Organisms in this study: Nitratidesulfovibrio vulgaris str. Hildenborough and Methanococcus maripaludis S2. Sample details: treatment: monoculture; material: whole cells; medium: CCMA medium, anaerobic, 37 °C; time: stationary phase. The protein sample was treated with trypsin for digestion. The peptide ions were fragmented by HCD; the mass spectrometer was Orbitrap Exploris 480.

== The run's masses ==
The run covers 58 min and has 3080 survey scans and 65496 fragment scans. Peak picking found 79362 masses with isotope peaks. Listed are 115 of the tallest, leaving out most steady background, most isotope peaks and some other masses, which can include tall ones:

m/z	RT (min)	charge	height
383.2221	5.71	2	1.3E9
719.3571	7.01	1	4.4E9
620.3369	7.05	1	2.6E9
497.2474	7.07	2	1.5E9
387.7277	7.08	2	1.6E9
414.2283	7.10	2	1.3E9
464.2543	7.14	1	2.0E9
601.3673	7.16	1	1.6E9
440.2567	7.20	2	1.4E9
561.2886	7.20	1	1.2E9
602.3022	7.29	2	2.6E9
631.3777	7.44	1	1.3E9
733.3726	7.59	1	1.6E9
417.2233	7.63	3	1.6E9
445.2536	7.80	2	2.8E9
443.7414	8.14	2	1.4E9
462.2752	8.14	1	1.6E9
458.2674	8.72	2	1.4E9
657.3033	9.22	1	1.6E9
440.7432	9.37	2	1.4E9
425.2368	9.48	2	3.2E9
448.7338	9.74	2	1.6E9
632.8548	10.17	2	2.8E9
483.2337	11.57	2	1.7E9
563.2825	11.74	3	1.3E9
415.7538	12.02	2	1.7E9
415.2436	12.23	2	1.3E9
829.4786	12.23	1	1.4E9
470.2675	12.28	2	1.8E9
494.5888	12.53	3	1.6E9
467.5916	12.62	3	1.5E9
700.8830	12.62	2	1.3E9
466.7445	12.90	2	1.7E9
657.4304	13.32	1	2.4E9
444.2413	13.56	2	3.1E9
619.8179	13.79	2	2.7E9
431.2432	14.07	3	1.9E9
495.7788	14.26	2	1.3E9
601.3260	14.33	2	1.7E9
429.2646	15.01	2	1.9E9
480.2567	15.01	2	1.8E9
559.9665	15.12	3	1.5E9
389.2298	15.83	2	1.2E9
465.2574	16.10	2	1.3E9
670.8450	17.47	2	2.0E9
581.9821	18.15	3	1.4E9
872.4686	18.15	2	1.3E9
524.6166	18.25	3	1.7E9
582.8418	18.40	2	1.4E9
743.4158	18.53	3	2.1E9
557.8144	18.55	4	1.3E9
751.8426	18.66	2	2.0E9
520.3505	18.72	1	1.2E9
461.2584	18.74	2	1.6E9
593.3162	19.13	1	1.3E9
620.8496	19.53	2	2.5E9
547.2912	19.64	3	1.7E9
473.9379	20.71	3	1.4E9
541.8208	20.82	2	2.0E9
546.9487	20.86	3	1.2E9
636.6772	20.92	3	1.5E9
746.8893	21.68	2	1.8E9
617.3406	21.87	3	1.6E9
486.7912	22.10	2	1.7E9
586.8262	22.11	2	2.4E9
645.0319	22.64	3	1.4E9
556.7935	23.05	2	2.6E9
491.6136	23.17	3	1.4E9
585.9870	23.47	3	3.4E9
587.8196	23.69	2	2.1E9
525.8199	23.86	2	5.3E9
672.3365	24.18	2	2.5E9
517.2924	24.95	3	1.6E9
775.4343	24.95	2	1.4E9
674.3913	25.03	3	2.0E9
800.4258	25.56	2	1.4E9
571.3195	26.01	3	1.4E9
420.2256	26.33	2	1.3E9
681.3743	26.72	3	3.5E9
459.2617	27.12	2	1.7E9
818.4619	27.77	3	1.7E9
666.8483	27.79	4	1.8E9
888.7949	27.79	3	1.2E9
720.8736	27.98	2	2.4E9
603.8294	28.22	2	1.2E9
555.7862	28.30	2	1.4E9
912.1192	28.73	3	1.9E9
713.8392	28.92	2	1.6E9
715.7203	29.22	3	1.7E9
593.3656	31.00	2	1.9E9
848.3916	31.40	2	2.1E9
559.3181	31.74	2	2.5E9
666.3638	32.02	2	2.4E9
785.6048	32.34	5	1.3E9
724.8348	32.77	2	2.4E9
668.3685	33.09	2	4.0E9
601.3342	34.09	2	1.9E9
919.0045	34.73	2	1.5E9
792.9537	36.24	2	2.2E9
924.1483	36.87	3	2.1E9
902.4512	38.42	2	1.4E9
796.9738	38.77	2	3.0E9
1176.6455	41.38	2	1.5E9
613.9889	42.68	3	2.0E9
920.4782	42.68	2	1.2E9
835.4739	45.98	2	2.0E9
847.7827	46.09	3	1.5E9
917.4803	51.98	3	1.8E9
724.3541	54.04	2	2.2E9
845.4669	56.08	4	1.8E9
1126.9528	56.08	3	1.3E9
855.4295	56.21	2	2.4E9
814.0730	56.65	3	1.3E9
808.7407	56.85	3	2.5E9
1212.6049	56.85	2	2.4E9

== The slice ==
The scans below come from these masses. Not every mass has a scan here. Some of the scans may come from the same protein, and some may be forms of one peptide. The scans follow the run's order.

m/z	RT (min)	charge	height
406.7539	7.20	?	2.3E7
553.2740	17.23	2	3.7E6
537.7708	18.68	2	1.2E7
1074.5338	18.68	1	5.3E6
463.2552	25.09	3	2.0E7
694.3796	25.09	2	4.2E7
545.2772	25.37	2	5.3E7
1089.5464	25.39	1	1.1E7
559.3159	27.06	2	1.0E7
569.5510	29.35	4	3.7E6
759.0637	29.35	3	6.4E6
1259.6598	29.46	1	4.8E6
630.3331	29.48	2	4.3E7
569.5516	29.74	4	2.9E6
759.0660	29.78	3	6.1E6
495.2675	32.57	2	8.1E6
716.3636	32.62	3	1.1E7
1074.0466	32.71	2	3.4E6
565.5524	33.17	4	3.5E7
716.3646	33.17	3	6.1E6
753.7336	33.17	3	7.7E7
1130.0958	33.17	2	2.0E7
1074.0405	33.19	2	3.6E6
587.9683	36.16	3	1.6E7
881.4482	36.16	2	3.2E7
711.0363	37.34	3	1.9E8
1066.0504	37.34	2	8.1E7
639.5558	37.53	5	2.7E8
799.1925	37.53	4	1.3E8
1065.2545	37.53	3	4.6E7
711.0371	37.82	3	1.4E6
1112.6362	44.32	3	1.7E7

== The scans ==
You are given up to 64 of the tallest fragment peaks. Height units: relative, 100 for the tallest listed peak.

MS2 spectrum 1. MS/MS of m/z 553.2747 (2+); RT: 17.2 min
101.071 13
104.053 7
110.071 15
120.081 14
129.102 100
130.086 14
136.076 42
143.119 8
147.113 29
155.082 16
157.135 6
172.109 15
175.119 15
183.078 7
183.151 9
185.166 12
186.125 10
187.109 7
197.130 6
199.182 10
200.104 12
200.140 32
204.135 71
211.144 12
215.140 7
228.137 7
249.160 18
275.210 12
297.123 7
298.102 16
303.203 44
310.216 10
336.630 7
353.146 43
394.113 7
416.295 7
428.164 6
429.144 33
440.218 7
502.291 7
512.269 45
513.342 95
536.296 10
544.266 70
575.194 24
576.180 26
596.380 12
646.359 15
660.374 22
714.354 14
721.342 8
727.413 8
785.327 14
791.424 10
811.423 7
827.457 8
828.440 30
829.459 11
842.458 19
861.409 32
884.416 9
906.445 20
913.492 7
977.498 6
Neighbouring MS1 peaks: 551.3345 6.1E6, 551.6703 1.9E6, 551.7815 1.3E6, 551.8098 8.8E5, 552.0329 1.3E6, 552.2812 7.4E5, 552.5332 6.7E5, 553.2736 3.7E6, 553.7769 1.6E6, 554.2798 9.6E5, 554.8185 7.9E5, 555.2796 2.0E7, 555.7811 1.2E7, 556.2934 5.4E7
Matched peaks: y1 +K (147.11) | y2 +G (204.14) | y3 +V (303.20) | y5 +PL (513.34) | y6 +M(ox) (660.37) | y7 +M (791.42) | y8 +D (906.45) | y9 +A (977.50) | b2 +QA (200.10) | y1-H2O (129.10) | y1-NH3 (130.09) | y2-H2O (186.13) | y2-NH3 (187.11) | y6-CH4SO (596.38) | b2-NH3 (183.08) | b3-H2O (297.12) | b3-NH3 (298.10) | b4-H2O (428.16) | b4-NH3 (429.14) | b5-H2O (575.19) | b5-NH3 (576.18) | b7-H2O (785.33) | b8-H2O (884.42) | a1 (101.07) | a2 (172.11) | parent-H2O²⁺ (544.27) | internal PL-CO (183.15) | internal PL (211.14) | internal PLV (310.22) | internal DMM(ox) (394.11) | M immonium (104.05)
ID: QADMM(ox)PLVGK
Match confidence: 99%
Runners-up: -
From: Large ribosomal subunit protein uL1 (rpl1, Q6M0L0)

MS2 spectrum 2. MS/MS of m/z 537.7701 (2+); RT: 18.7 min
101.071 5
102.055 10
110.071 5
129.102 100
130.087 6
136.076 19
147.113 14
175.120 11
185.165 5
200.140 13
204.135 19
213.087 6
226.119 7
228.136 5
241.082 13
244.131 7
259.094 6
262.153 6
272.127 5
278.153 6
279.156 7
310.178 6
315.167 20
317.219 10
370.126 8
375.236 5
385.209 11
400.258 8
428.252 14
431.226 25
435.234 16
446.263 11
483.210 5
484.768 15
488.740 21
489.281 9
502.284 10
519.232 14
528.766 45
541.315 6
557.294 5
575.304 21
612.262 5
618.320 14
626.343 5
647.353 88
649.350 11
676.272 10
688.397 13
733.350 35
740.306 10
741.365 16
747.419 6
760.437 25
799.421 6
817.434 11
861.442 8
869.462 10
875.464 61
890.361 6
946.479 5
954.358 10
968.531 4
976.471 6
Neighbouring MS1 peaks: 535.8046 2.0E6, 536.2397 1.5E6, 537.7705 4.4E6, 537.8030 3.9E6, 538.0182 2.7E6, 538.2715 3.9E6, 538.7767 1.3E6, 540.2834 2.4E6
Matched peaks: y1 +K (147.11) | y2 +G (204.14) | y3 +L (317.22) | y4 +E (446.26) | y5 +E (575.30) | y6 +L (688.40) | y7 +E (817.43) | y8 +E (946.48) | y1-H2O (129.10) | y1-NH3 (130.09) | y4-H2O (428.25) | y5-H2O (557.29) | y7-H2O (799.42) | b2-NH3 (241.08) | b3-NH3 (370.13) | b4-NH3 (483.21) | b6-H2O (740.31) | a1 (101.07) | parent-H2O²⁺ (528.77) | E immonium (102.06)
ID: QEELEELGK
Match confidence: 99%
Runners-up: -
From: Large ribosomal subunit protein uL1 (rpl1, Q6M0L0)
Likely co-fragmented peptide: M(ox)NREEYDLLVKDNHISR, 4+, precursor 537.77. Ions: y1 (175.12) | y2 (262.15) | y3 (375.24) | y5 (626.34) | b5 (676.27) | y6 (741.37) | y7 (869.46) | y8 (968.53)

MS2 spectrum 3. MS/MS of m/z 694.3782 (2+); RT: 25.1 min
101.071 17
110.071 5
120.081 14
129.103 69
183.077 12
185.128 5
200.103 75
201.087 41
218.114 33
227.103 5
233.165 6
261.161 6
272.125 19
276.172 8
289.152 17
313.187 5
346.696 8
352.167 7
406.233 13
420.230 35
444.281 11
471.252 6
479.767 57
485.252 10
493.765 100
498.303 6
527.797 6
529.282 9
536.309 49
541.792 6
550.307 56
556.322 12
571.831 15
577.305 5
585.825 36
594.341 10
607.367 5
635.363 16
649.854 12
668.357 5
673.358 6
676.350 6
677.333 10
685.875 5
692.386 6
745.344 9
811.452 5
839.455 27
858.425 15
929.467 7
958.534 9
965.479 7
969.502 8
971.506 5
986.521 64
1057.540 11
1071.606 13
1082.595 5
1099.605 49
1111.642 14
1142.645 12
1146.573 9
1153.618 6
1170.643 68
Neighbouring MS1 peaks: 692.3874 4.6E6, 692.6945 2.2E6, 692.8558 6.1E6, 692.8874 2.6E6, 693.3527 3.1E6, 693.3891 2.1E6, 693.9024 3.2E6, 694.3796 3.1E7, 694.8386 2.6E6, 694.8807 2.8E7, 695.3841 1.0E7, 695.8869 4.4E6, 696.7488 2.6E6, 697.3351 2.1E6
Matched peaks: y2 +QA (218.11) | y3 +A (289.15) | y11 (1146.57) | b5 (498.30) | b6 +H (635.36) | b7 +G (692.39) | b7²⁺ (346.70) | b8 +F (839.46) | b8²⁺ (420.23) | b9 +F (986.52) | b9²⁺ (493.77) | b10 +I (1099.61) | b10²⁺ (550.31) | b11 +A (1170.64) | b11²⁺ (585.83) | b12²⁺ +Q (649.85) | y2-H2O (200.10) | y2-NH3 (201.09) | y3-NH3 (272.13) | b9-NH3 (969.50) | b9-NH3²⁺ (485.25) | b10-NH3²⁺ (541.79) | b11-NH3 (1153.62) | a6 (607.37) | a10 (1071.61) | a11 (1142.65) | internal IA (185.13) | internal FI-CO (233.17) | internal FI (261.16) | internal IAQ (313.19) | internal GFF (352.17) | Q immonium (101.07) | H immonium (110.07) | F immonium (120.08)
ID: KIANAHGFFIAQA
Match confidence: 99%
Runners-up: -
From: Large ribosomal subunit protein uL1 (rpl1, Q6M0L0)

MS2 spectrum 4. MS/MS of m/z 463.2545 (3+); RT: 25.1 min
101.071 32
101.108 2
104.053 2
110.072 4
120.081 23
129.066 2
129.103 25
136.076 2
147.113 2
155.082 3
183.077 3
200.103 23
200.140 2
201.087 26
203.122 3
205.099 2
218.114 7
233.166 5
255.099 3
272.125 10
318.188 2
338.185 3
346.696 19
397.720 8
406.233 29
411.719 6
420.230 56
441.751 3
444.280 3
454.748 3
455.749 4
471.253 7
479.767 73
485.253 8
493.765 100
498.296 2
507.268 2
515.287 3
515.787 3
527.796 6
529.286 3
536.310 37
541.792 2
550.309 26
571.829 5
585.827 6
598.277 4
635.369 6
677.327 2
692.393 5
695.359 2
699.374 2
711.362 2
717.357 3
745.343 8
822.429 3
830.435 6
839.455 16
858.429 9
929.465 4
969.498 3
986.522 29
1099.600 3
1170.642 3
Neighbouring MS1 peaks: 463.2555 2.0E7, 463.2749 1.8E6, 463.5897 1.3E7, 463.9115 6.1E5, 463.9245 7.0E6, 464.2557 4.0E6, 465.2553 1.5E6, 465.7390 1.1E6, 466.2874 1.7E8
The same neutral mass as scan 3, at another charge and at about the same time. The peaks in common include scan 3's b8²⁺, b9, b9²⁺, b10, b10²⁺, b11, b11²⁺ and y2.
Matched peaks: y2 +QA (218.11) | b6 (635.37) | b6²⁺ (318.19) | b7 +G (692.39) | b7²⁺ (346.70) | b8 +F (839.46) | b8²⁺ (420.23) | b9 +F (986.52) | b9²⁺ (493.77) | b10 +I (1099.60) | b10²⁺ (550.31) | b11 +A (1170.64) | b11²⁺ (585.83) | y2-H2O (200.10) | y2-NH3 (201.09) | y3-NH3 (272.13) | b7-NH3²⁺ (338.19) | b8-NH3 (822.43) | b8-NH3²⁺ (411.72) | b9-NH3 (969.50) | b9-NH3²⁺ (485.25) | b10-NH3²⁺ (541.79) | a1 (101.11) | internal GF (205.10) | Q immonium (101.07) | H immonium (110.07) | F immonium (120.08)
ID: KIANAHGFFIAQA
Match confidence: 99%
Runners-up: -
From: Large ribosomal subunit protein uL1 (rpl1, Q6M0L0)

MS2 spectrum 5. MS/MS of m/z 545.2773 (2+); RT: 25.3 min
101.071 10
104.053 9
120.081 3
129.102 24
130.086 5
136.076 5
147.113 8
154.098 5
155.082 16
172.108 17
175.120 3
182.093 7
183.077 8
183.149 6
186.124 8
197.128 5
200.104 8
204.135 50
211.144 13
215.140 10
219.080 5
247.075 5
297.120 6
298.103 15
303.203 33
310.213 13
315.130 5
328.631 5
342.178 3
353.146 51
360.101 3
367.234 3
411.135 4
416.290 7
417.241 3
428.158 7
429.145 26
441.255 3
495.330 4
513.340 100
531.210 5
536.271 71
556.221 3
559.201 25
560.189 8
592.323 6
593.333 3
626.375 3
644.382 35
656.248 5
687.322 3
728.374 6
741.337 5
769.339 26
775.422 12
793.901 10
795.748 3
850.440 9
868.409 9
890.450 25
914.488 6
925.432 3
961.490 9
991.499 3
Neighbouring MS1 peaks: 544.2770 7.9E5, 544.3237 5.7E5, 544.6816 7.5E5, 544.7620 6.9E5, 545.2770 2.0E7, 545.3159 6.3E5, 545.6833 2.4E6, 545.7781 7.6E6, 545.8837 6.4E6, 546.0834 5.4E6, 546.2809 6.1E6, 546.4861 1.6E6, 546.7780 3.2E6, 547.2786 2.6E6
Relative to scan 1, the neutral mass is about 15.99 Da lighter. Recurring here: scan 1's b2, y1, y2, y3 and y5. Moved by the same mass: scan 1's y6 to 644.38, y7 to 775.42, y8 to 890.45, y9 to 961.49.
Matched peaks: y1 +K (147.11) | y2 +G (204.14) | y3 +V (303.20) | y4 +L (416.29) | y5 +P (513.34) | y6 +M (644.38) | y7 +M (775.42) | y8 +D (890.45) | y9 +A (961.49) | b2 +QA (200.10) | b3 +D (315.13) | y1-H2O (129.10) | y1-NH3 (130.09) | y2-H2O (186.12) | b2-H2O (182.09) | b2-NH3 (183.08) | b3-H2O (297.12) | b3-NH3 (298.10) | b4-H2O (428.16) | b4-NH3 (429.15) | b5-H2O (559.20) | b5-NH3 (560.19) | b6-H2O (656.25) | b7-H2O (769.34) | b8-H2O (868.41) | b9-H2O (925.43) | a1 (101.07) | a2 (172.11) | parent-H2O²⁺ (536.27) | internal PL-CO (183.15) | internal PL (211.14) | internal DM-CO (219.08) | internal DM (247.08) | internal PLV (310.21) | internal PLVG (367.23) | internal MPLV (441.26) | M immonium (104.05)
ID: QADMMPLVGK
Match confidence: 99%
Runners-up: -
From: Large ribosomal subunit protein uL1 (rpl1, Q6M0L0)

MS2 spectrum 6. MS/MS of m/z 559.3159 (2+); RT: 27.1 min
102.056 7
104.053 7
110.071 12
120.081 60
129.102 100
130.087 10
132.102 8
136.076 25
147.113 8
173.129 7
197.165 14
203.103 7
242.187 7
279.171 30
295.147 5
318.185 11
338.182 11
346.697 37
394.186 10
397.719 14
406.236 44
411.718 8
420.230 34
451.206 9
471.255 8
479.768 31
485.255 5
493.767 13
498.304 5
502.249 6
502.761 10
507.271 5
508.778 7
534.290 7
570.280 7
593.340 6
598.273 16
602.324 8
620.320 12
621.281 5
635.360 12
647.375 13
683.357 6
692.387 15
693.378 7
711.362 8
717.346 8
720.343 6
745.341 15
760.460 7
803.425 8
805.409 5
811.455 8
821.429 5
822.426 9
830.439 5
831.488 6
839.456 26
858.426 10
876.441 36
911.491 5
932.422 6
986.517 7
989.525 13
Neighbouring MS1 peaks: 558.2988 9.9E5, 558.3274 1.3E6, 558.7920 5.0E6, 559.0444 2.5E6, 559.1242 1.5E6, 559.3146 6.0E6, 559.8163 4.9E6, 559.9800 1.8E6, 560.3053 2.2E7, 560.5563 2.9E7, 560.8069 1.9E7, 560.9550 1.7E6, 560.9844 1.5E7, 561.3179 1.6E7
Compared with scan 4, this peptide measures about 270.12 Da lighter. Shared peaks include that scan's b6, b6²⁺, b7, b7²⁺, b8, b8²⁺, b9 and b9²⁺.
Matched peaks: y1 +I (132.10) | y2 +F (279.17) | y5 +HGF (620.32) | y7 +NA (805.41) | y8 +A (876.44) | y9 +I (989.53) | b2 +KI (242.19) | b5 +ANA (498.30) | b6 +H (635.36) | b6²⁺ (318.19) | b7 +G (692.39) | b7²⁺ (346.70) | b8 +F (839.46) | b8²⁺ (420.23) | b9 +F (986.52) | b9²⁺ (493.77) | b7-NH3²⁺ (338.18) | b8-NH3 (822.43) | b8-NH3²⁺ (411.72) | b9-NH3²⁺ (485.26) | a8 (811.46) | internal FF (295.15) | internal ANAH (394.19) | H immonium (110.07) | F immonium (120.08)
ID: KIANAHGFFI
Match confidence: 99%
Runners-up: -
From: Large ribosomal subunit protein uL1 (rpl1, Q6M0L0)

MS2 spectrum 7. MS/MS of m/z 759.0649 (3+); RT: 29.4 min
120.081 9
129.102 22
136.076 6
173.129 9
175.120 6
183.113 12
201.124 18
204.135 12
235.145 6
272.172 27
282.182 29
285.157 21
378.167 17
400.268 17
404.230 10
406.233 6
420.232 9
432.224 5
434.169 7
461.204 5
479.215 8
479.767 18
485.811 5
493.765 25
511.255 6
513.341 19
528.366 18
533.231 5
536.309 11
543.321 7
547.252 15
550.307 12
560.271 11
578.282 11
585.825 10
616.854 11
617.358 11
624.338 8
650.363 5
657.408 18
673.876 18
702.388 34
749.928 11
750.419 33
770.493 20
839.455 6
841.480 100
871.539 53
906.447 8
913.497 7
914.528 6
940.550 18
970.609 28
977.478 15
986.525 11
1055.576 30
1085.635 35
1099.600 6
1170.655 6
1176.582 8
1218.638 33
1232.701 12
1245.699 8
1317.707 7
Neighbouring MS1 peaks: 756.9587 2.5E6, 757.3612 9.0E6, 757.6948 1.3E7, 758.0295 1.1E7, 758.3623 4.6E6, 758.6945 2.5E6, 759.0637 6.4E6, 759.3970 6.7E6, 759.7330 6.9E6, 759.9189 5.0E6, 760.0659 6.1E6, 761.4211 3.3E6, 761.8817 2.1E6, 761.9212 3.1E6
Matched peaks: y2 +GK (204.14) | y5 +PLV (513.34) | y8 +DM(ox)M (906.45) | y9 +A (977.48) | y11 +AQ (1176.58) | b8 (839.46) | b8²⁺ (420.23) | b9 +F (986.53) | b9²⁺ (493.77) | b10 +I (1099.60) | b10²⁺ (550.31) | b11 +A (1170.66) | b11²⁺ (585.83) | y1-H2O (129.10) | b6-H2O (617.36) | F immonium (120.08)
ID: KIANAHGFFIAQADM(ox)MPLVGK
Match confidence: 45%
Runners-up: KIANAHGFFIAQADMM(ox)PLVGK (40%)
Localization is not certain.
From: Large ribosomal subunit protein uL1 (rpl1, Q6M0L0)
Likely co-fragmented peptide: VTVYDVPANDLIAK, 2+, precursor 759.42. Ions: b2 (201.12) | b5 (578.28) | y8 (841.48) | y9 (940.55) | y10 (1055.58) | y11 (1218.64) | y12 (1317.71)

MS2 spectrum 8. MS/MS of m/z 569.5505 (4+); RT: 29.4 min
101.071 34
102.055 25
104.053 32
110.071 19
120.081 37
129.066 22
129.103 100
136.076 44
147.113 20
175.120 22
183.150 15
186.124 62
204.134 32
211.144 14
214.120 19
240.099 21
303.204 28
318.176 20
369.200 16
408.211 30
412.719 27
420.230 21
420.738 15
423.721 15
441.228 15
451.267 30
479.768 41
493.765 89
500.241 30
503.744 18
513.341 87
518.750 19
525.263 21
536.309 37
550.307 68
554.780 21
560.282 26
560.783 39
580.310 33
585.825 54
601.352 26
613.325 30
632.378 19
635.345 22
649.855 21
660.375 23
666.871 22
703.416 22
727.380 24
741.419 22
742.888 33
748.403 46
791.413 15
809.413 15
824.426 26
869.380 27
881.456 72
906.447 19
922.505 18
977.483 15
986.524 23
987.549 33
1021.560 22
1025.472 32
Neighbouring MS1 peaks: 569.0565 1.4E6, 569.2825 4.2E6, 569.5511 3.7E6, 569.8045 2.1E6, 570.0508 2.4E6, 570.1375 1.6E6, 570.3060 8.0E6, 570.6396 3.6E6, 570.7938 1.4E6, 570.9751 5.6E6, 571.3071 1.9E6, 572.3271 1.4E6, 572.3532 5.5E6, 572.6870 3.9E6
Against scan 1, this peptide measures about 1169.64 Da heavier. Shared peaks include that scan's y1, y2, y3, y5, y6, y7, y8 and y9.
Matched peaks: y1 +K (147.11) | y2 +G (204.13) | y3 +V (303.20) | y5 +PL (513.34) | y6 +M(ox) (660.38) | y7 +M (791.41) | y8 +D (906.45) | y9 +A (977.48) | b8²⁺ (420.23) | b9 +F (986.52) | b9²⁺ (493.77) | b10²⁺ +I (550.31) | b11²⁺ +A (585.83) | b12²⁺ +Q (649.86) | b14²⁺ +AD (742.89) | y1-H2O (129.10) | y2-H2O (186.12) | Q immonium (101.07) | M immonium (104.05) | H immonium (110.07) | F immonium (120.08)
ID: KIANAHGFFIAQADMM(ox)PLVGK
Match confidence: 95%
Runners-up: KIANAHGFFIAQADM(ox)MPLVGK (5%)
Localization is not certain.
From: Large ribosomal subunit protein uL1 (rpl1, Q6M0L0)
Likely co-fragmented peptide: EQGPFEYLR, 2+, precursor 569.78. Ions: y1 (175.12) | y3 (451.27) | y4 (580.31) | y5 (727.38) | y6 (824.43) | y7 (881.46)

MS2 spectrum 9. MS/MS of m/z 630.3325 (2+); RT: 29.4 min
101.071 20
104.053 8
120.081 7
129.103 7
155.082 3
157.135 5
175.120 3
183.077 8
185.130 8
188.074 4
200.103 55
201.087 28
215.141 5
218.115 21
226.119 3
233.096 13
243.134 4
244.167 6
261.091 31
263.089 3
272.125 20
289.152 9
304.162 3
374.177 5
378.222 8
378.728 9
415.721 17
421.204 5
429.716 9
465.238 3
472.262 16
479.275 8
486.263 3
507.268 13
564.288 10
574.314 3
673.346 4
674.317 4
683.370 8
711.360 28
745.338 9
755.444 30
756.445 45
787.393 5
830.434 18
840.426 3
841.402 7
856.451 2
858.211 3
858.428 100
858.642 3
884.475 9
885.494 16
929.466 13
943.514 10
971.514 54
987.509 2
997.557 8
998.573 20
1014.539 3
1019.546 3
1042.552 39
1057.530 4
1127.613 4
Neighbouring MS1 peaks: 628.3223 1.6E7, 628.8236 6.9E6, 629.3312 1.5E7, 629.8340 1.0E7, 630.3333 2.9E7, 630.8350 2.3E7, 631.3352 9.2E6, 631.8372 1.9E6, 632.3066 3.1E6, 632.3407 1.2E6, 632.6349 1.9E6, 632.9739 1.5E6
Compared with scan 4, the neutral mass is about 128.09 Da lighter. The peaks in common include scan 4's y2. Moved by the same mass, divided by the ion's charge: that scan's b6 to 507.27 (b5 here), b7 to 564.29 (b6 here), b8 to 711.36 (b7 here), b9 to 858.43 (b8 here), b9²⁺ to 429.72 (b8²⁺ here).
Matched peaks: y2 +QA (218.12) | y3 +A (289.15) | b2 +IA (185.13) | b5 +NAH (507.27) | b6 +G (564.29) | b7 +F (711.36) | b8 +F (858.43) | b8²⁺ (429.72) | b9 +I (971.51) | b9²⁺ (486.26) | b10 +A (1042.55) | y2-H2O (200.10) | y2-NH3 (201.09) | y3-NH3 (272.13) | b8-H2O (840.43) | b8-NH3 (841.40) | b8-NH3²⁺ (421.20) | a2 (157.14) | a5 (479.28) | a8 (830.43) | a9 (943.51) | Q immonium (101.07) | F immonium (120.08)
ID: IANAHGFFIAQA
Match confidence: 99%
Runners-up: -
From: Large ribosomal subunit protein uL1 (rpl1, Q6M0L0)

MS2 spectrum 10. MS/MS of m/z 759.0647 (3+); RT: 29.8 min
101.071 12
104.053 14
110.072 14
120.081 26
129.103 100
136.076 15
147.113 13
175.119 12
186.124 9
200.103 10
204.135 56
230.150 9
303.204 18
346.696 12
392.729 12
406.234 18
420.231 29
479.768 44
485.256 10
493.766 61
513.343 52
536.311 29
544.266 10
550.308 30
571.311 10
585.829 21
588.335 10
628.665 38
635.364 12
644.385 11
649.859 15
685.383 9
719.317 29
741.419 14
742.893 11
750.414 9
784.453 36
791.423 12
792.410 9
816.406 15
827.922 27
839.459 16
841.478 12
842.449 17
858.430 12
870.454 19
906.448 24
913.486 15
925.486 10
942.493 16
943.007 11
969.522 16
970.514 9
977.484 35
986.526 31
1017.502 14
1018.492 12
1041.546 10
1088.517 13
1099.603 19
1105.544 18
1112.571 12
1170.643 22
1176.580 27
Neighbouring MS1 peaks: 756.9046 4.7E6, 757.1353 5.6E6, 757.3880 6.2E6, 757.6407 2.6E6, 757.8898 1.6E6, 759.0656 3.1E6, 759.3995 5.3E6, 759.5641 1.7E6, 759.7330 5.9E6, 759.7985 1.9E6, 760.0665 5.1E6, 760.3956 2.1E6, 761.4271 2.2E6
The same neutral mass as scan 8, at another charge and at about the same time. A modification may sit on another residue here, which would move the fragments between the two sites. Shared peaks include scan 8's b14²⁺, y1, y2, y3, y5, y7, y8 and y9.
Matched peaks: y1 +K (147.11) | y2 +G (204.14) | y3 +V (303.20) | y5 +PL (513.34) | y6 +M (644.39) | y7 +M(ox) (791.42) | y8 +D (906.45) | y9 +A (977.48) | y10 +Q (1105.54) | y11 +A (1176.58) | y14²⁺ +FFI (792.41) | y19²⁺ (1017.50) | b6 (635.36) | b7²⁺ +G (346.70) | b8 +F (839.46) | b8²⁺ (420.23) | b9 +F (986.53) | b9²⁺ (493.77) | b10 +I (1099.60) | b10²⁺ (550.31) | b11 +A (1170.64) | b11²⁺ (585.83) | b12²⁺ +Q (649.86) | b13²⁺ +A (685.38) | b14²⁺ +D (742.89) | b15²⁺ +M(ox) (816.41) | y1-H2O (129.10) | y2-H2O (186.12) | y8-CH4SO (842.45) | y9-CH4SO (913.49) | y10-CH4SO (1041.55) | y10-NH3 (1088.52) | y10-H2O²⁺ (544.27) | b9-NH3²⁺ (485.26) | internal AQ (200.10) | Q immonium (101.07) | M immonium (104.05) | H immonium (110.07) | F immonium (120.08)
ID: KIANAHGFFIAQADM(ox)MPLVGK
Match confidence: 98%
Runners-up: -
From: Large ribosomal subunit protein uL1 (rpl1, Q6M0L0)

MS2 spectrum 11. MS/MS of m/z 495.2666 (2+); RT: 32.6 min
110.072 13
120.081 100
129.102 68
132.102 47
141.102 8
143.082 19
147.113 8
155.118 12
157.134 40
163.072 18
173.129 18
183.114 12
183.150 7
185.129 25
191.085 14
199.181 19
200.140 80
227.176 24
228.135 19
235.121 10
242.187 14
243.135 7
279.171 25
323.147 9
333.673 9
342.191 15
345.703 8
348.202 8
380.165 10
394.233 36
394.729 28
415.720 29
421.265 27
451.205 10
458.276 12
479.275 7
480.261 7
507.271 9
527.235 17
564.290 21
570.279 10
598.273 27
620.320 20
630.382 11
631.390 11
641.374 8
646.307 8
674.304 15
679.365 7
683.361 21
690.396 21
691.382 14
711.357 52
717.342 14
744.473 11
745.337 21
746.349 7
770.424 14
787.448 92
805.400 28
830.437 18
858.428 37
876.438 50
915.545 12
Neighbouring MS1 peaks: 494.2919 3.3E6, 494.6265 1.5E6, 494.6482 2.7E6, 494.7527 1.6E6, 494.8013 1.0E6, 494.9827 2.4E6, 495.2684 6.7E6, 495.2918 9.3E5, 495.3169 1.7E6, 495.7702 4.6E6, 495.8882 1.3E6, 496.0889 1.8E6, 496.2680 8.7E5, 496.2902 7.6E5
Against scan 6, the neutral mass is about 128.10 Da lighter. Shared peaks include that scan's y1, y2, y5, y7 and y8. Shifted by that mass: scan 6's b6 to 507.27 (b5 here), b7 to 564.29 (b6 here), b8 to 711.36 (b7 here), b9 to 858.43 (b8 here).
Matched peaks: y1 +I (132.10) | y2 +F (279.17) | y5 +HGF (620.32) | y7 +NA (805.40) | y8 +A (876.44) | b2 +IA (185.13) | b5 +NAH (507.27) | b6 +G (564.29) | b7 +F (711.36) | b8 +F (858.43) | a2 (157.13) | a5 (479.28) | a7 (683.36) | a8 (830.44) | internal NAH (323.15) | internal NAHG (380.17) | H immonium (110.07) | F immonium (120.08)
ID: IANAHGFFI
Match confidence: 99%
Runners-up: -
From: Large ribosomal subunit protein uL1 (rpl1, Q6M0L0)

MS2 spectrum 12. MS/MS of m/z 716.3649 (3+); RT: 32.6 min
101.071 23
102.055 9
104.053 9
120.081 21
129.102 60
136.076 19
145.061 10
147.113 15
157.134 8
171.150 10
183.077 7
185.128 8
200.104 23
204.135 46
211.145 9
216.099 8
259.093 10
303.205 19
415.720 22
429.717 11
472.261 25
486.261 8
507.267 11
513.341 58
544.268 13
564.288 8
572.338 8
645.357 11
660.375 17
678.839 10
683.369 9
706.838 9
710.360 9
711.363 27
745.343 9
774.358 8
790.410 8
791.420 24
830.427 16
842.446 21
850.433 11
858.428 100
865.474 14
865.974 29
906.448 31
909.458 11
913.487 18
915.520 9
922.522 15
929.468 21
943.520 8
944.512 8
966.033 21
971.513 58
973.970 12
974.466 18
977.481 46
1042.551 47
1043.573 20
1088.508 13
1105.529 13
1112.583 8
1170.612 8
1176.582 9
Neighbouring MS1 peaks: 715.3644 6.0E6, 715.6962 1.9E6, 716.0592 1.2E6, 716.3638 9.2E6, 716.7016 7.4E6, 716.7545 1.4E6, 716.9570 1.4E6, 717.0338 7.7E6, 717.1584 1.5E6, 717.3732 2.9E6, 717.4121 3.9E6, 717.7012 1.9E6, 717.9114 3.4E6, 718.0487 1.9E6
Compared with scan 10, this peptide measures about 128.10 Da lighter. Shared peaks include that scan's y2, y3, y5, y7, y8, y9, y10 and y11. Shifted by that mass, divided by the ion's charge: that scan's b6 to 507.27 (b5 here), b8 to 711.36 (b7 here), b9 to 858.43 (b8 here), b9²⁺ to 429.72 (b8²⁺ here), b10 to 971.51 (b9 here).
Matched peaks: y1 +K (147.11) | y2 +G (204.14) | y3 +V (303.21) | y5 +PL (513.34) | y6 +M(ox) (660.38) | y7 +M (791.42) | y8 +D (906.45) | y9 +A (977.48) | y10 +Q (1105.53) | y11 +A (1176.58) | b2 +IA (185.13) | b5 +NAH (507.27) | b6 +G (564.29) | b7 +F (711.36) | b8 +F (858.43) | b8²⁺ (429.72) | b9 +I (971.51) | b9²⁺ (486.26) | b10 +A (1042.55) | b11 +Q (1170.61) | b13²⁺ +AD (678.84) | y1-H2O (129.10) | y8-CH4SO (842.45) | y9-CH4SO (913.49) | y10-NH3 (1088.51) | y10-H2O²⁺ (544.27) | y11-CH4SO (1112.58) | a2 (157.13) | a7 (683.37) | a8 (830.43) | a9 (943.52) | parent-H2O³⁺ (710.36) | internal AQ (200.10) | internal PL (211.15) | Q immonium (101.07) | M immonium (104.05) | F immonium (120.08)
ID: IANAHGFFIAQADMM(ox)PLVGK
Match confidence: 95%
Runners-up: -
From: Large ribosomal subunit protein uL1 (rpl1, Q6M0L0)

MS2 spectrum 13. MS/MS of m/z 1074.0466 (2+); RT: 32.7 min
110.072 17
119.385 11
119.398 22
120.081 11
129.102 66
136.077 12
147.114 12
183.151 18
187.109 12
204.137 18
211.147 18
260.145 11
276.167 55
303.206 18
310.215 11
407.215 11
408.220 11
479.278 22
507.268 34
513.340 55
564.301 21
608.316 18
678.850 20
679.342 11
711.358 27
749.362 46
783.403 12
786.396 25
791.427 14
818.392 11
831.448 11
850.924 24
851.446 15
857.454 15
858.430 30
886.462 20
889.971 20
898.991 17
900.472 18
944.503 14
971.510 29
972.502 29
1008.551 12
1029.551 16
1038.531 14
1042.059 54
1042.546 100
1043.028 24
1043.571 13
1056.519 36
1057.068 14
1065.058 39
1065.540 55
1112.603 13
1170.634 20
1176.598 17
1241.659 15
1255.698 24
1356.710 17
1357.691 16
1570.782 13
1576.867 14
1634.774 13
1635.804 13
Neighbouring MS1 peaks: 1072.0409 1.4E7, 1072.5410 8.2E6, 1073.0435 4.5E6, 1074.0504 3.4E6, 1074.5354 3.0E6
The same neutral mass as scan 12, at another charge and at about the same time. A modification may sit on another residue here, which would move the fragments between the two sites. The peaks in common include scan 12's b11, b13²⁺, y1, y2, y3, y5, y7 and y11.
Matched peaks: y1 +K (147.11) | y2 +G (204.14) | y3 +V (303.21) | y5 +PL (513.34) | y7 +M(ox)M (791.43) | y11 (1176.60) | b5 (507.27) | b6 +G (564.30) | b7 +F (711.36) | b8 +F (858.43) | b9 +I (971.51) | b10 +A (1042.55) | b11 +Q (1170.63) | b12 +A (1241.66) | b13²⁺ +D (678.85) | b15 +M(ox)M (1634.77) | b18²⁺ +PLV (972.50) | y1-H2O (129.10) | y2-NH3 (187.11) | y14-H2O²⁺ (783.40) | a5 (479.28) | parent-H2O²⁺ (1065.06) | parent-NH3²⁺ (1065.54) | internal PLV (310.22) | H immonium (110.07) | F immonium (120.08)
ID: IANAHGFFIAQADM(ox)MPLVGK
Match confidence: 60%
Runners-up: IANAHGFFIAQADMM(ox)PLVGK (40%)
Localization is not certain.
From: Large ribosomal subunit protein uL1 (rpl1, Q6M0L0)

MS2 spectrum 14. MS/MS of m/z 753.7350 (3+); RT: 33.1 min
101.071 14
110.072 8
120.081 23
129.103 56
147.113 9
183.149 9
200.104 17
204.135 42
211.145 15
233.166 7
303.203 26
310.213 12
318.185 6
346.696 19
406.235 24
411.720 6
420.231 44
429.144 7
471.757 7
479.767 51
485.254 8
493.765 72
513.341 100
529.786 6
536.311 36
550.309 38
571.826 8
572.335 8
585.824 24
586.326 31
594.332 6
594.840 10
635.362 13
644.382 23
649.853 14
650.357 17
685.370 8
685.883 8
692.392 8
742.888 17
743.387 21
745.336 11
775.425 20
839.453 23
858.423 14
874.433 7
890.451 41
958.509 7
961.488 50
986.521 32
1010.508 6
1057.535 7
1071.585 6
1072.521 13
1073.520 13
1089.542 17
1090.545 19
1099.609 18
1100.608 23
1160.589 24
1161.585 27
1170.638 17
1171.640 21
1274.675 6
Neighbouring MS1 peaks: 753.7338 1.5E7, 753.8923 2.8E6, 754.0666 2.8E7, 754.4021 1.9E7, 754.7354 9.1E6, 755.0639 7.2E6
Relative to scan 10, the neutral mass is about 15.99 Da lighter. The peaks in common include scan 10's b12²⁺, b13²⁺, b14²⁺, y1, y2, y3, y5 and y6. Shifted by that mass: scan 10's y7 to 775.43, y8 to 890.45, y9 to 961.49, y10 to 1089.54, y11 to 1160.59.
Matched peaks: y1 +K (147.11) | y2 +G (204.14) | y3 +V (303.20) | y5 +PL (513.34) | y6 +M (644.38) | y7 +M (775.43) | y8 +D (890.45) | y9 +A (961.49) | y10 +Q (1089.54) | y11 +A (1160.59) | b6 (635.36) | b6²⁺ (318.19) | b7 +G (692.39) | b7²⁺ (346.70) | b8 +F (839.45) | b8²⁺ (420.23) | b9 +F (986.52) | b9²⁺ (493.77) | b10 +I (1099.61) | b10²⁺ (550.31) | b11 +A (1170.64) | b11²⁺ (585.82) | b12²⁺ +Q (649.85) | b13²⁺ +A (685.37) | b14²⁺ +D (742.89) | y1-H2O (129.10) | y10-NH3 (1072.52) | y20-NH3²⁺ (1057.54) | b8-NH3²⁺ (411.72) | b9-NH3²⁺ (485.25) | internal PL-CO (183.15) | internal AQ (200.10) | internal PL (211.15) | internal PLV (310.21) | Q immonium (101.07) | H immonium (110.07) | F immonium (120.08) | b11²⁺+i (586.33) | b12²⁺+i (650.36) | b14²⁺+i (743.39) | y10-NH3+i (1073.52) | y10+i (1090.55) | b10+i (1100.61) | y11+i (1161.59) | b11+i (1171.64)
ID: KIANAHGFFIAQADMMPLVGK
Match confidence: 99%
Runners-up: -
From: Large ribosomal subunit protein uL1 (rpl1, Q6M0L0)

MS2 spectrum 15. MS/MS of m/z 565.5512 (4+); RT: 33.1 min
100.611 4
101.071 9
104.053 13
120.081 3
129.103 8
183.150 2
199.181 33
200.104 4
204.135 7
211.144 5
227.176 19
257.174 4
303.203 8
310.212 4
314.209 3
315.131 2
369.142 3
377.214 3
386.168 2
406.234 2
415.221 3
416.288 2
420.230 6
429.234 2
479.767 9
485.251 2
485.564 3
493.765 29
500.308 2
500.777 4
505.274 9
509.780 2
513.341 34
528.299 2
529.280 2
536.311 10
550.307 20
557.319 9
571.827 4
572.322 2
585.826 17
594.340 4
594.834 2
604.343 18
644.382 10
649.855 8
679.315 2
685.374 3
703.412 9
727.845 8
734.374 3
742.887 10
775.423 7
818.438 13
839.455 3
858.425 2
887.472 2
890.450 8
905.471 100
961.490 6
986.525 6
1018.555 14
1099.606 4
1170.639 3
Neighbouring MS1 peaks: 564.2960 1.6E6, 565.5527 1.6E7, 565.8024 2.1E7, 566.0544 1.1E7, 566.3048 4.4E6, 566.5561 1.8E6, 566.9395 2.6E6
Same neutral mass as scan 14, at another charge and at about the same time. Recurring here: that scan's b14²⁺, y2, y3, y5, y6, y7, y8 and y9.
Matched peaks: y2 +GK (204.14) | y3 +V (303.20) | y4 +L (416.29) | y5 +P (513.34) | y5²⁺ (257.17) | y6 +M (644.38) | y7 +M (775.42) | y8 +D (890.45) | y9 +A (961.49) | b8 (839.46) | b8²⁺ (420.23) | b9 +F (986.53) | b9²⁺ (493.77) | b10 +I (1099.61) | b10²⁺ (550.31) | b11 +A (1170.64) | b11²⁺ (585.83) | b12²⁺ +Q (649.86) | b13²⁺ +A (685.37) | b14²⁺ +D (742.89) | y1-H2O (129.10) | b9-NH3²⁺ (485.25) | b14-NH3²⁺ (734.37) | internal PLV (310.21) | internal QAD (315.13) | internal AQAD (386.17) | Q immonium (101.07) | M immonium (104.05) | F immonium (120.08)
ID: KIANAHGFFIAQADMMPLVGK
Match confidence: 99%
Runners-up: -
From: Large ribosomal subunit protein uL1 (rpl1, Q6M0L0)

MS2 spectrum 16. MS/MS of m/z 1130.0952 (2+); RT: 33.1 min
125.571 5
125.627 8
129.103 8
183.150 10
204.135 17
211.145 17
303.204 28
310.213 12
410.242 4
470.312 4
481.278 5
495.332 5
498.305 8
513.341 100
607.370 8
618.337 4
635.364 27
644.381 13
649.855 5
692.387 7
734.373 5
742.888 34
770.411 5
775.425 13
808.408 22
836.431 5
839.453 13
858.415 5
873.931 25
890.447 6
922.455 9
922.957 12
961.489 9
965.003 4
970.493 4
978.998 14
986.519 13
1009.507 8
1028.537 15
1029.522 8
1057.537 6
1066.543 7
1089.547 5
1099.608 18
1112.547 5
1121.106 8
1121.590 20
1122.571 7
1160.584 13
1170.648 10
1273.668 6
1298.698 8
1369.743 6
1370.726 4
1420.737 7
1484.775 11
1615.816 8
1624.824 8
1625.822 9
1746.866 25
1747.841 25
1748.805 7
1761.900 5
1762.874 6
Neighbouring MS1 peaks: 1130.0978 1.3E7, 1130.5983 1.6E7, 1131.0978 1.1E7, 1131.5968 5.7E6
The same neutral mass as scan 15, in a different charge state and at about the same time. The peaks in common include that scan's b14²⁺, y2, y3, y5, y6, y7, y8 and y9.
Matched peaks: y2 +GK (204.14) | y3 +V (303.20) | y5 +PL (513.34) | y6 +M (644.38) | y7 +M (775.43) | y8 +D (890.45) | y9 +A (961.49) | y10 +Q (1089.55) | y11 +A (1160.58) | y12 +I (1273.67) | y13 +F (1420.74) | y15 +GF (1624.82) | y16 +H (1761.90) | y19²⁺ +ANA (1009.51) | b5 (498.31) | b6 +H (635.36) | b7 +G (692.39) | b8 +F (839.45) | b9 +F (986.52) | b10 +I (1099.61) | b11 +A (1170.65) | b12 +Q (1298.70) | b12²⁺ (649.86) | b13 +A (1369.74) | b14 +D (1484.78) | b14²⁺ (742.89) | b15 +M (1615.82) | b15²⁺ (808.41) | b16 +M (1746.87) | b16²⁺ (873.93) | b17²⁺ +P (922.46) | b18²⁺ +L (979.00) | b19²⁺ +V (1028.54) | y1-H2O (129.10) | y20-NH3²⁺ (1057.54) | b4-NH3 (410.24) | b5-NH3 (481.28) | b6-NH3 (618.34) | b14-NH3²⁺ (734.37) | b18-NH3²⁺ (970.49) | a5 (470.31) | a6 (607.37) | parent-NH3²⁺ (1121.59) | internal PL-CO (183.15) | internal PL (211.15) | internal PLV (310.21) | b17²⁺+i (922.96) | y15+i (1625.82)
ID: KIANAHGFFIAQADMMPLVGK
Match confidence: 99%
Runners-up: -
From: Large ribosomal subunit protein uL1 (rpl1, Q6M0L0)

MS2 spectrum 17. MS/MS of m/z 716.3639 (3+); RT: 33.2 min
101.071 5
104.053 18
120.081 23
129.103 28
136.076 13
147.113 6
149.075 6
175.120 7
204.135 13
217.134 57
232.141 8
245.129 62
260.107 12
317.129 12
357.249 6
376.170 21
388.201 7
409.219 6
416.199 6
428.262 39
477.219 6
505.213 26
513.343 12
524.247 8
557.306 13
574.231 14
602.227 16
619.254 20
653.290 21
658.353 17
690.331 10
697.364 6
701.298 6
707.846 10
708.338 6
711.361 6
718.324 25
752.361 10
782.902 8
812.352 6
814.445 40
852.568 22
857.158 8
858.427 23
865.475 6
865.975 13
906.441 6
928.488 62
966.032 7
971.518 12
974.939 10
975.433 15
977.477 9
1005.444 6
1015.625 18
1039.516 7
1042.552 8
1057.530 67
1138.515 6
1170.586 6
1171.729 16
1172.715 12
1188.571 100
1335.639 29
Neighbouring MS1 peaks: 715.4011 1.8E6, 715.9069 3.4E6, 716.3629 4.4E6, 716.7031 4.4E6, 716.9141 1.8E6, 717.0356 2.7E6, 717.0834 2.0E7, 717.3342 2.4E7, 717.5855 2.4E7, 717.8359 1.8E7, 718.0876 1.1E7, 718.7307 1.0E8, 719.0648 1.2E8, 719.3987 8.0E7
The same precursor as scan 12. A modification may sit on another residue here, which would move the fragments between the two sites. The peaks in common include that scan's b9, b10, b11, y1, y2, y5, y8 and y9.
Matched peaks: y1 +K (147.11) | y2 +G (204.14) | y5 +PLV (513.34) | y8 +DM(ox)M (906.44) | y9 +A (977.48) | b7 (711.36) | b8 +F (858.43) | b9 +I (971.52) | b10 +A (1042.55) | b11 +Q (1170.59) | b14²⁺ +ADM(ox) (752.36) | y1-H2O (129.10) | b5-H2O²⁺ (245.13) | Q immonium (101.07) | M immonium (104.05) | F immonium (120.08)
ID: IANAHGFFIAQADM(ox)MPLVGK
Match confidence: 75%
Runners-up: IANAHGFFIAQADMM(ox)PLVGK (20%)
Localization is not certain.
From: Large ribosomal subunit protein uL1 (rpl1, Q6M0L0)
Likely co-fragmented peptide: MQGVYPAIITPLK, 2+, precursor 715.91. Ions: b2 (260.11) | b3 (317.13) | y3 (357.25) | b4 (416.20) | y9 (1015.63)

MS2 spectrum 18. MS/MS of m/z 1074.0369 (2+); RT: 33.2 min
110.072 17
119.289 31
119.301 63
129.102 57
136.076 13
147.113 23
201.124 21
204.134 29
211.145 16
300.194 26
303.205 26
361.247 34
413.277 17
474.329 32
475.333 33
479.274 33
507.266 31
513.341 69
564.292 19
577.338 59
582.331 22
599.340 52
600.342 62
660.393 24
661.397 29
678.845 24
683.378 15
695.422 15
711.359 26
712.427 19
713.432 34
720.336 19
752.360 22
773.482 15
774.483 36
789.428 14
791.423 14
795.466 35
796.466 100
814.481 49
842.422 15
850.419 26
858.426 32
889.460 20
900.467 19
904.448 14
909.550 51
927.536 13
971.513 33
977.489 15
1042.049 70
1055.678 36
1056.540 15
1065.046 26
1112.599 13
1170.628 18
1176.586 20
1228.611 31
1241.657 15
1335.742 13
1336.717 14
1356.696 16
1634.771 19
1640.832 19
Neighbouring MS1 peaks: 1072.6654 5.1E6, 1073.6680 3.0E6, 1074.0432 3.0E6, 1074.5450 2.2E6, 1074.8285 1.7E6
Same neutral mass as scan 12, in a different charge state. A modification may sit on another residue here, which would move the fragments between the two sites. Recurring here: scan 12's b13²⁺, y1, y2, y3, y5, y7, y9 and y11.
Matched peaks: y1 +K (147.11) | y2 +G (204.13) | y3 +V (303.21) | y5 +PL (513.34) | y7 +M(ox)M (791.42) | y9 +AD (977.49) | y11 +AQ (1176.59) | y15 (1640.83) | y16²⁺ +H (889.46) | b5 (507.27) | b6 +G (564.29) | b7 +F (711.36) | b8 +F (858.43) | b9 +I (971.51) | b11 +AQ (1170.63) | b12 +A (1241.66) | b13 +D (1356.70) | b13²⁺ (678.85) | b14²⁺ +M(ox) (752.36) | b15 +M (1634.77) | y1-H2O (129.10) | a5 (479.27) | parent-CH4SO²⁺ (1042.05) | parent-H2O²⁺ (1065.05) | H immonium (110.07)
ID: IANAHGFFIAQADM(ox)MPLVGK
Match confidence: 80%
Runners-up: IANAHGFFIAQADMM(ox)PLVGK (10%)
Localization is not certain.
From: Large ribosomal subunit protein uL1 (rpl1, Q6M0L0)

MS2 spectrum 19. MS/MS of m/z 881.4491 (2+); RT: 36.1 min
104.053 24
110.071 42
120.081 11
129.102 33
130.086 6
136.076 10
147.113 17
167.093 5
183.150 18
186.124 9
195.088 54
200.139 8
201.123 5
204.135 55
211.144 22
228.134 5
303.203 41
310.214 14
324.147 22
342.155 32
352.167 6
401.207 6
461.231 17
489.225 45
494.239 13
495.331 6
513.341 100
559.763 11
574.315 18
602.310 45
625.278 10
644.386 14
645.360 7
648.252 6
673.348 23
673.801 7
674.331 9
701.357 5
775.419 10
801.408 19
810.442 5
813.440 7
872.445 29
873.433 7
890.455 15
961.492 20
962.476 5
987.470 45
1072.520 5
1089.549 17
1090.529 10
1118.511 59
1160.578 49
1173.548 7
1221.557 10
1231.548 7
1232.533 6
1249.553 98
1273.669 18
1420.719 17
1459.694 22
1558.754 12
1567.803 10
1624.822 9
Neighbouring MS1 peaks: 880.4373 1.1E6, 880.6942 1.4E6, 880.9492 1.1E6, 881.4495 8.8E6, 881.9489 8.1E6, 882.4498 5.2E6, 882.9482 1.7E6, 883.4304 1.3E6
Relative to scan 15, this peptide measures about 497.29 Da lighter. Shared peaks include that scan's y2, y3, y5, y6, y7, y8 and y9. Shifted by that mass, divided by the ion's charge: scan 15's b8 to 342.16 (b3 here), b9 to 489.23 (b4 here), b10 to 602.31 (b5 here), b11 to 673.35 (b6 here), b14²⁺ to 494.24 (b9²⁺ here).
Matched peaks: y1 +K (147.11) | y2 +G (204.14) | y3 +V (303.20) | y5 +PL (513.34) | y6 +M (644.39) | y7 +M (775.42) | y8 +D (890.46) | y9 +A (961.49) | y10 +Q (1089.55) | y11 +A (1160.58) | y12 +I (1273.67) | y14 +FF (1567.80) | y15 +G (1624.82) | b2 +HG (195.09) | b3 +F (342.16) | b4 +F (489.23) | b5 +I (602.31) | b6 +A (673.35) | b7 +Q (801.41) | b8 +A (872.45) | b9 +D (987.47) | b9²⁺ (494.24) | b10 +M (1118.51) | b10²⁺ (559.76) | b11 +M (1249.55) | b11²⁺ (625.28) | b12²⁺ +P (673.80) | b13 +L (1459.69) | b14 +V (1558.75) | y1-H2O (129.10) | y1-NH3 (130.09) | y2-H2O (186.12) | y8-NH3 (873.43) | y10-NH3 (1072.52) | b3-H2O (324.15) | b11-H2O (1231.55) | b11-NH3 (1232.53) | a2 (167.09) | a4 (461.23) | a5 (574.32) | a11 (1221.56) | internal PL-CO (183.15) | internal PL (211.14) | internal PLV (310.21) | internal GFF (352.17) | M immonium (104.05) | H immonium (110.07) | F immonium (120.08)
ID: HGFFIAQADMMPLVGK
Match confidence: 99%
Runners-up: -
From: Large ribosomal subunit protein uL1 (rpl1, Q6M0L0)

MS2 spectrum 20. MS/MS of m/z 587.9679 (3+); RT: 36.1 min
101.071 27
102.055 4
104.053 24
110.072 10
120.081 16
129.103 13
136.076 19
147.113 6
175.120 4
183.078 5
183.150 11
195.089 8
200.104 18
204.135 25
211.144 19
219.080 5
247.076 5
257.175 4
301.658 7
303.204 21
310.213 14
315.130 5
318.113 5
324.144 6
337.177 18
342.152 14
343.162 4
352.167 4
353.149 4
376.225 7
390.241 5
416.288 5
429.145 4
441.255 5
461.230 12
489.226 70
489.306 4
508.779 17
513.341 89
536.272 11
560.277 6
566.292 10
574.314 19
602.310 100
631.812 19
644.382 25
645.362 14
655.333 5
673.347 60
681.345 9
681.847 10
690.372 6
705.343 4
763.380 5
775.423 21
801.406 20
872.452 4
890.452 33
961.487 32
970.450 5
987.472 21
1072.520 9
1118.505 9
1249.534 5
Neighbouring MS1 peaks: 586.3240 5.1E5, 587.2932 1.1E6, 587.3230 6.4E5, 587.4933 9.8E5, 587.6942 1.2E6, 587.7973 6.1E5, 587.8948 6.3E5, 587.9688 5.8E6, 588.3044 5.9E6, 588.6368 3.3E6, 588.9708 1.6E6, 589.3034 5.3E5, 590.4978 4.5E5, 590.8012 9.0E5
The same neutral mass as scan 19, at another charge and at about the same time. The peaks in common include that scan's y1, y2, y3, y5, y6, y7, y8 and y9.
Matched peaks: y1 +K (147.11) | y2 +G (204.14) | y3 +V (303.20) | y4 +L (416.29) | y5 +P (513.34) | y5²⁺ (257.18) | y6 +M (644.38) | y7 +M (775.42) | y8 +D (890.45) | y9 +A (961.49) | b2 +HG (195.09) | b4 +FF (489.23) | b5 +I (602.31) | b5²⁺ (301.66) | b6 +A (673.35) | b6²⁺ (337.18) | b7 +Q (801.41) | b9 +AD (987.47) | b10 +M (1118.51) | y1-H2O (129.10) | y10-NH3 (1072.52) | y10-H2O²⁺ (536.27) | b3-H2O (324.14) | b6-H2O (655.33) | b9-NH3 (970.45) | a4 (461.23) | a5 (574.31) | internal PL-CO (183.15) | internal AQ (200.10) | internal PL (211.14) | internal DM-CO (219.08) | internal DM (247.08) | internal PLV (310.21) | internal QAD (315.13) | internal ADM (318.11) | internal GFF (352.17) | internal MPLV (441.26) | Q immonium (101.07) | M immonium (104.05) | H immonium (110.07) | F immonium (120.08)
ID: HGFFIAQADMMPLVGK
Match confidence: 99%
Runners-up: -
From: Large ribosomal subunit protein uL1 (rpl1, Q6M0L0)

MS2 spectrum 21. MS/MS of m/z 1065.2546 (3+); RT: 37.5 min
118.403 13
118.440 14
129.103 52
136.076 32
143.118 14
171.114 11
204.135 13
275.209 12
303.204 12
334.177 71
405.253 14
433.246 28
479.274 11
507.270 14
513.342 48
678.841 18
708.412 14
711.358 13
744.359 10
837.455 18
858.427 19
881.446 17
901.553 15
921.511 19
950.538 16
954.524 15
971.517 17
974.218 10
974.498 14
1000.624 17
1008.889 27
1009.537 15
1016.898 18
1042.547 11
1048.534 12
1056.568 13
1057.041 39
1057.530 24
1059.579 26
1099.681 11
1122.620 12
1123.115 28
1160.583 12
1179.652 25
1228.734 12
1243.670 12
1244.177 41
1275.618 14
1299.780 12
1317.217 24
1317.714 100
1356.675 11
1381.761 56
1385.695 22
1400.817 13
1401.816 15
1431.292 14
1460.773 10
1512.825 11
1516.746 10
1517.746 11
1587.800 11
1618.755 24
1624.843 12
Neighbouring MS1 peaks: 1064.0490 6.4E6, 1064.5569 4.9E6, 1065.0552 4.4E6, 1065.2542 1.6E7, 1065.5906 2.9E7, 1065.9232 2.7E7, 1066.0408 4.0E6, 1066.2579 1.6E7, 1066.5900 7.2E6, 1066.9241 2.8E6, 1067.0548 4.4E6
Matched peaks: y2 +GK (204.14) | b5 (507.27) | b7 +GF (711.36) | b8 +F (858.43) | b9 +I (971.52) | b10 +A (1042.55) | b13 +QAD (1356.68) | b13²⁺ (678.84) | b14²⁺ +M (744.36) | b15 +M (1618.76) | b20²⁺ (1057.04) | y1-H2O (129.10) | b20-NH3²⁺ (1048.53) | a5 (479.27)
ID: IANAHGFFIAQADMMPLVGKSLGPVLGPRGK via the M+1 peak
Match confidence: 90%
Runners-up: -
From: Large ribosomal subunit protein uL1 (rpl1, Q6M0L0)

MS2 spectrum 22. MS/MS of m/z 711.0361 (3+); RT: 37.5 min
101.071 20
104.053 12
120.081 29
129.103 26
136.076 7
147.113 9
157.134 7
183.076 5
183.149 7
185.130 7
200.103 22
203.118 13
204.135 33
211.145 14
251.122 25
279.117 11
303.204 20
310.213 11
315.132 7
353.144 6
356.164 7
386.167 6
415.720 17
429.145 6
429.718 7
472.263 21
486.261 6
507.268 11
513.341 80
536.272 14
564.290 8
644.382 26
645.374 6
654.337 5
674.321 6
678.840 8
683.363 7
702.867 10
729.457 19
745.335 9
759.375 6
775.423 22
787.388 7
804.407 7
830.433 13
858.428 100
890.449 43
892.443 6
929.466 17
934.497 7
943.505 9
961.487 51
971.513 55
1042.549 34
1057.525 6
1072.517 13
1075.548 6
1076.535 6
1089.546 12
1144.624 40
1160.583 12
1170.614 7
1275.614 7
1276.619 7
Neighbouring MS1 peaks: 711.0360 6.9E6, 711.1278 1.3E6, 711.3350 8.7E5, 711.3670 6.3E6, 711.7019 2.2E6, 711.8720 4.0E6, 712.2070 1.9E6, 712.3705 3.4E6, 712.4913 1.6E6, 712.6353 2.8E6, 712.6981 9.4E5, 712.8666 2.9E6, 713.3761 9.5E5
Compared with scan 12, the neutral mass is about 15.99 Da lighter. The peaks in common include scan 12's b9²⁺, b10, b11, b13²⁺, y1, y2, y3 and y5. Shifted by that mass: that scan's y6 to 644.38, y7 to 775.42, y8 to 890.45, y9 to 961.49, y10 to 1089.55.
Matched peaks: y1 +K (147.11) | y2 +G (204.14) | y3 +V (303.20) | y5 +PL (513.34) | y6 +M (644.38) | y7 +M (775.42) | y8 +D (890.45) | y9 +A (961.49) | y10 +Q (1089.55) | y11 +A (1160.58) | b2 +IA (185.13) | b5 +NAH (507.27) | b6 +G (564.29) | b8 +FF (858.43) | b8²⁺ (429.72) | b9 +I (971.51) | b9²⁺ (486.26) | b10 +A (1042.55) | b11 +Q (1170.61) | b13²⁺ +AD (678.84) | y1-H2O (129.10) | y10-NH3 (1072.52) | y10-H2O²⁺ (536.27) | y15-NH3²⁺ (804.41) | a2 (157.13) | a8 (830.43) | internal PL-CO (183.15) | internal AQ (200.10) | internal PL (211.15) | internal PLV (310.21) | internal QAD (315.13) | internal AQAD (386.17) | Q immonium (101.07) | M immonium (104.05) | F immonium (120.08)
ID: IANAHGFFIAQADMMPLVGK
Match confidence: 99%
Runners-up: -
From: Large ribosomal subunit protein uL1 (rpl1, Q6M0L0)

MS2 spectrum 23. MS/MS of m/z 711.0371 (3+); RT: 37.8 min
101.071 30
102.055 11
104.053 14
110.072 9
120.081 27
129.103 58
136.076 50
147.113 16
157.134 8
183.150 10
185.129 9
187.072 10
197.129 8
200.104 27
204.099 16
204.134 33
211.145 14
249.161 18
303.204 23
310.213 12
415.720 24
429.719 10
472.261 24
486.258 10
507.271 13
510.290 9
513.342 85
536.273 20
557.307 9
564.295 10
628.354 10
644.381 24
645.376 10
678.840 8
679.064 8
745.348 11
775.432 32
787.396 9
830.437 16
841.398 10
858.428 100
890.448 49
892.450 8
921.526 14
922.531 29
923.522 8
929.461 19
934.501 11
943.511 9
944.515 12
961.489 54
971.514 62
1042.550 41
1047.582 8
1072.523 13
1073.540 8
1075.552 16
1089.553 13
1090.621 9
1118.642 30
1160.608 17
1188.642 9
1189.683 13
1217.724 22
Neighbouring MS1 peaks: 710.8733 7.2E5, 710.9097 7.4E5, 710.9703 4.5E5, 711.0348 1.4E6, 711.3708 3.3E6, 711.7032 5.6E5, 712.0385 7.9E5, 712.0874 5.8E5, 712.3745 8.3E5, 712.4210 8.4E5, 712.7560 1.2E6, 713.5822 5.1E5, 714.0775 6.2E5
The same precursor as scan 22 and at about the same time. Shared peaks include that scan's y2, y3, y5, y6, y7, y8, y9 and y10.
Matched peaks: y1 +K (147.11) | y2 +G (204.13) | y3 +V (303.20) | y5 +PL (513.34) | y6 +M (644.38) | y7 +M (775.43) | y8 +D (890.45) | y9 +A (961.49) | y10 +Q (1089.55) | b2 +IA (185.13) | b5 +NAH (507.27) | b6 +G (564.30) | b8 +FF (858.43) | b8²⁺ (429.72) | b9 +I (971.51) | b9²⁺ (486.26) | b10 +A (1042.55) | b13²⁺ +QAD (678.84) | y1-H2O (129.10) | y10-NH3 (1072.52) | y10-H2O²⁺ (536.27) | b8-NH3 (841.40) | a2 (157.13) | a8 (830.44) | internal PL-CO (183.15) | internal AD (187.07) | internal AQ (200.10) | internal PL (211.15) | internal PLV (310.21) | Q immonium (101.07) | M immonium (104.05) | H immonium (110.07) | F immonium (120.08)
ID: IANAHGFFIAQADMMPLVGK
Match confidence: 99%
Runners-up: -
From: Large ribosomal subunit protein uL1 (rpl1, Q6M0L0)

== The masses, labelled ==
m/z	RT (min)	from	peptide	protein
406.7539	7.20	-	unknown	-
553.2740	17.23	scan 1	QADMM(ox)PLVGK	rpl1
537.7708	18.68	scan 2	QEELEELGK	rpl1
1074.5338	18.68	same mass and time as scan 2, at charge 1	QEELEELGK	rpl1
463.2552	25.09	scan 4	KIANAHGFFIAQA	rpl1
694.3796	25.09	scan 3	KIANAHGFFIAQA	rpl1
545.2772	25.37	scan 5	QADMMPLVGK	rpl1
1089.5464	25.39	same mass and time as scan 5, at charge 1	QADMMPLVGK	rpl1
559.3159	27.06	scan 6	KIANAHGFFI	rpl1
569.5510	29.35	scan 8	KIANAHGFFIAQADMM(ox)PLVGK (site uncertain)	rpl1
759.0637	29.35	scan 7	KIANAHGFFIAQADM(ox)MPLVGK (site uncertain)	rpl1
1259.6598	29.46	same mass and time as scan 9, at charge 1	IANAHGFFIAQA	rpl1
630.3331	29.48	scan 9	IANAHGFFIAQA	rpl1
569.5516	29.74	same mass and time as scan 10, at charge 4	KIANAHGFFIAQADM(ox)MPLVGK	rpl1
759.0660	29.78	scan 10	KIANAHGFFIAQADM(ox)MPLVGK	rpl1
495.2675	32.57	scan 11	IANAHGFFI	rpl1
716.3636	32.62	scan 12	IANAHGFFIAQADMM(ox)PLVGK	rpl1
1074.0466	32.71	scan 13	IANAHGFFIAQADM(ox)MPLVGK (site uncertain)	rpl1
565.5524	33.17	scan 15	KIANAHGFFIAQADMMPLVGK	rpl1
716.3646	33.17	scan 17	IANAHGFFIAQADM(ox)MPLVGK (site uncertain)	rpl1
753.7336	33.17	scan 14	KIANAHGFFIAQADMMPLVGK	rpl1
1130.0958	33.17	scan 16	KIANAHGFFIAQADMMPLVGK	rpl1
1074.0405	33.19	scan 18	IANAHGFFIAQADM(ox)MPLVGK (site uncertain)	rpl1
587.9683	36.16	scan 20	HGFFIAQADMMPLVGK	rpl1
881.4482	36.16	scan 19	HGFFIAQADMMPLVGK	rpl1
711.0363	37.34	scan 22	IANAHGFFIAQADMMPLVGK	rpl1
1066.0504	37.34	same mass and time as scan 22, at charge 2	IANAHGFFIAQADMMPLVGK	rpl1
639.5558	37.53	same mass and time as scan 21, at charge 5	IANAHGFFIAQADMMPLVGKSLGPVLGPRGK via the M+1 peak	rpl1
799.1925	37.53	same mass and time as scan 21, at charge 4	IANAHGFFIAQADMMPLVGKSLGPVLGPRGK via the M+1 peak	rpl1
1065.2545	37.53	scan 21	IANAHGFFIAQADMMPLVGKSLGPVLGPRGK via the M+1 peak	rpl1
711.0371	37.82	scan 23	IANAHGFFIAQADMMPLVGK	rpl1
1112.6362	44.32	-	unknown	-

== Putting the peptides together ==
- Scans 1, 2, 3, 4, 5, 6, 7, 8, 9, 10, 11, 12, 13, 14, 15, 16, 17, 18, 19, 20, 21, 22 and 23: 10 peptides of Large ribosomal subunit protein uL1 (rpl1, Q6M0L0). These scans cover residues 82-90 and 97-128 of its 213 residues.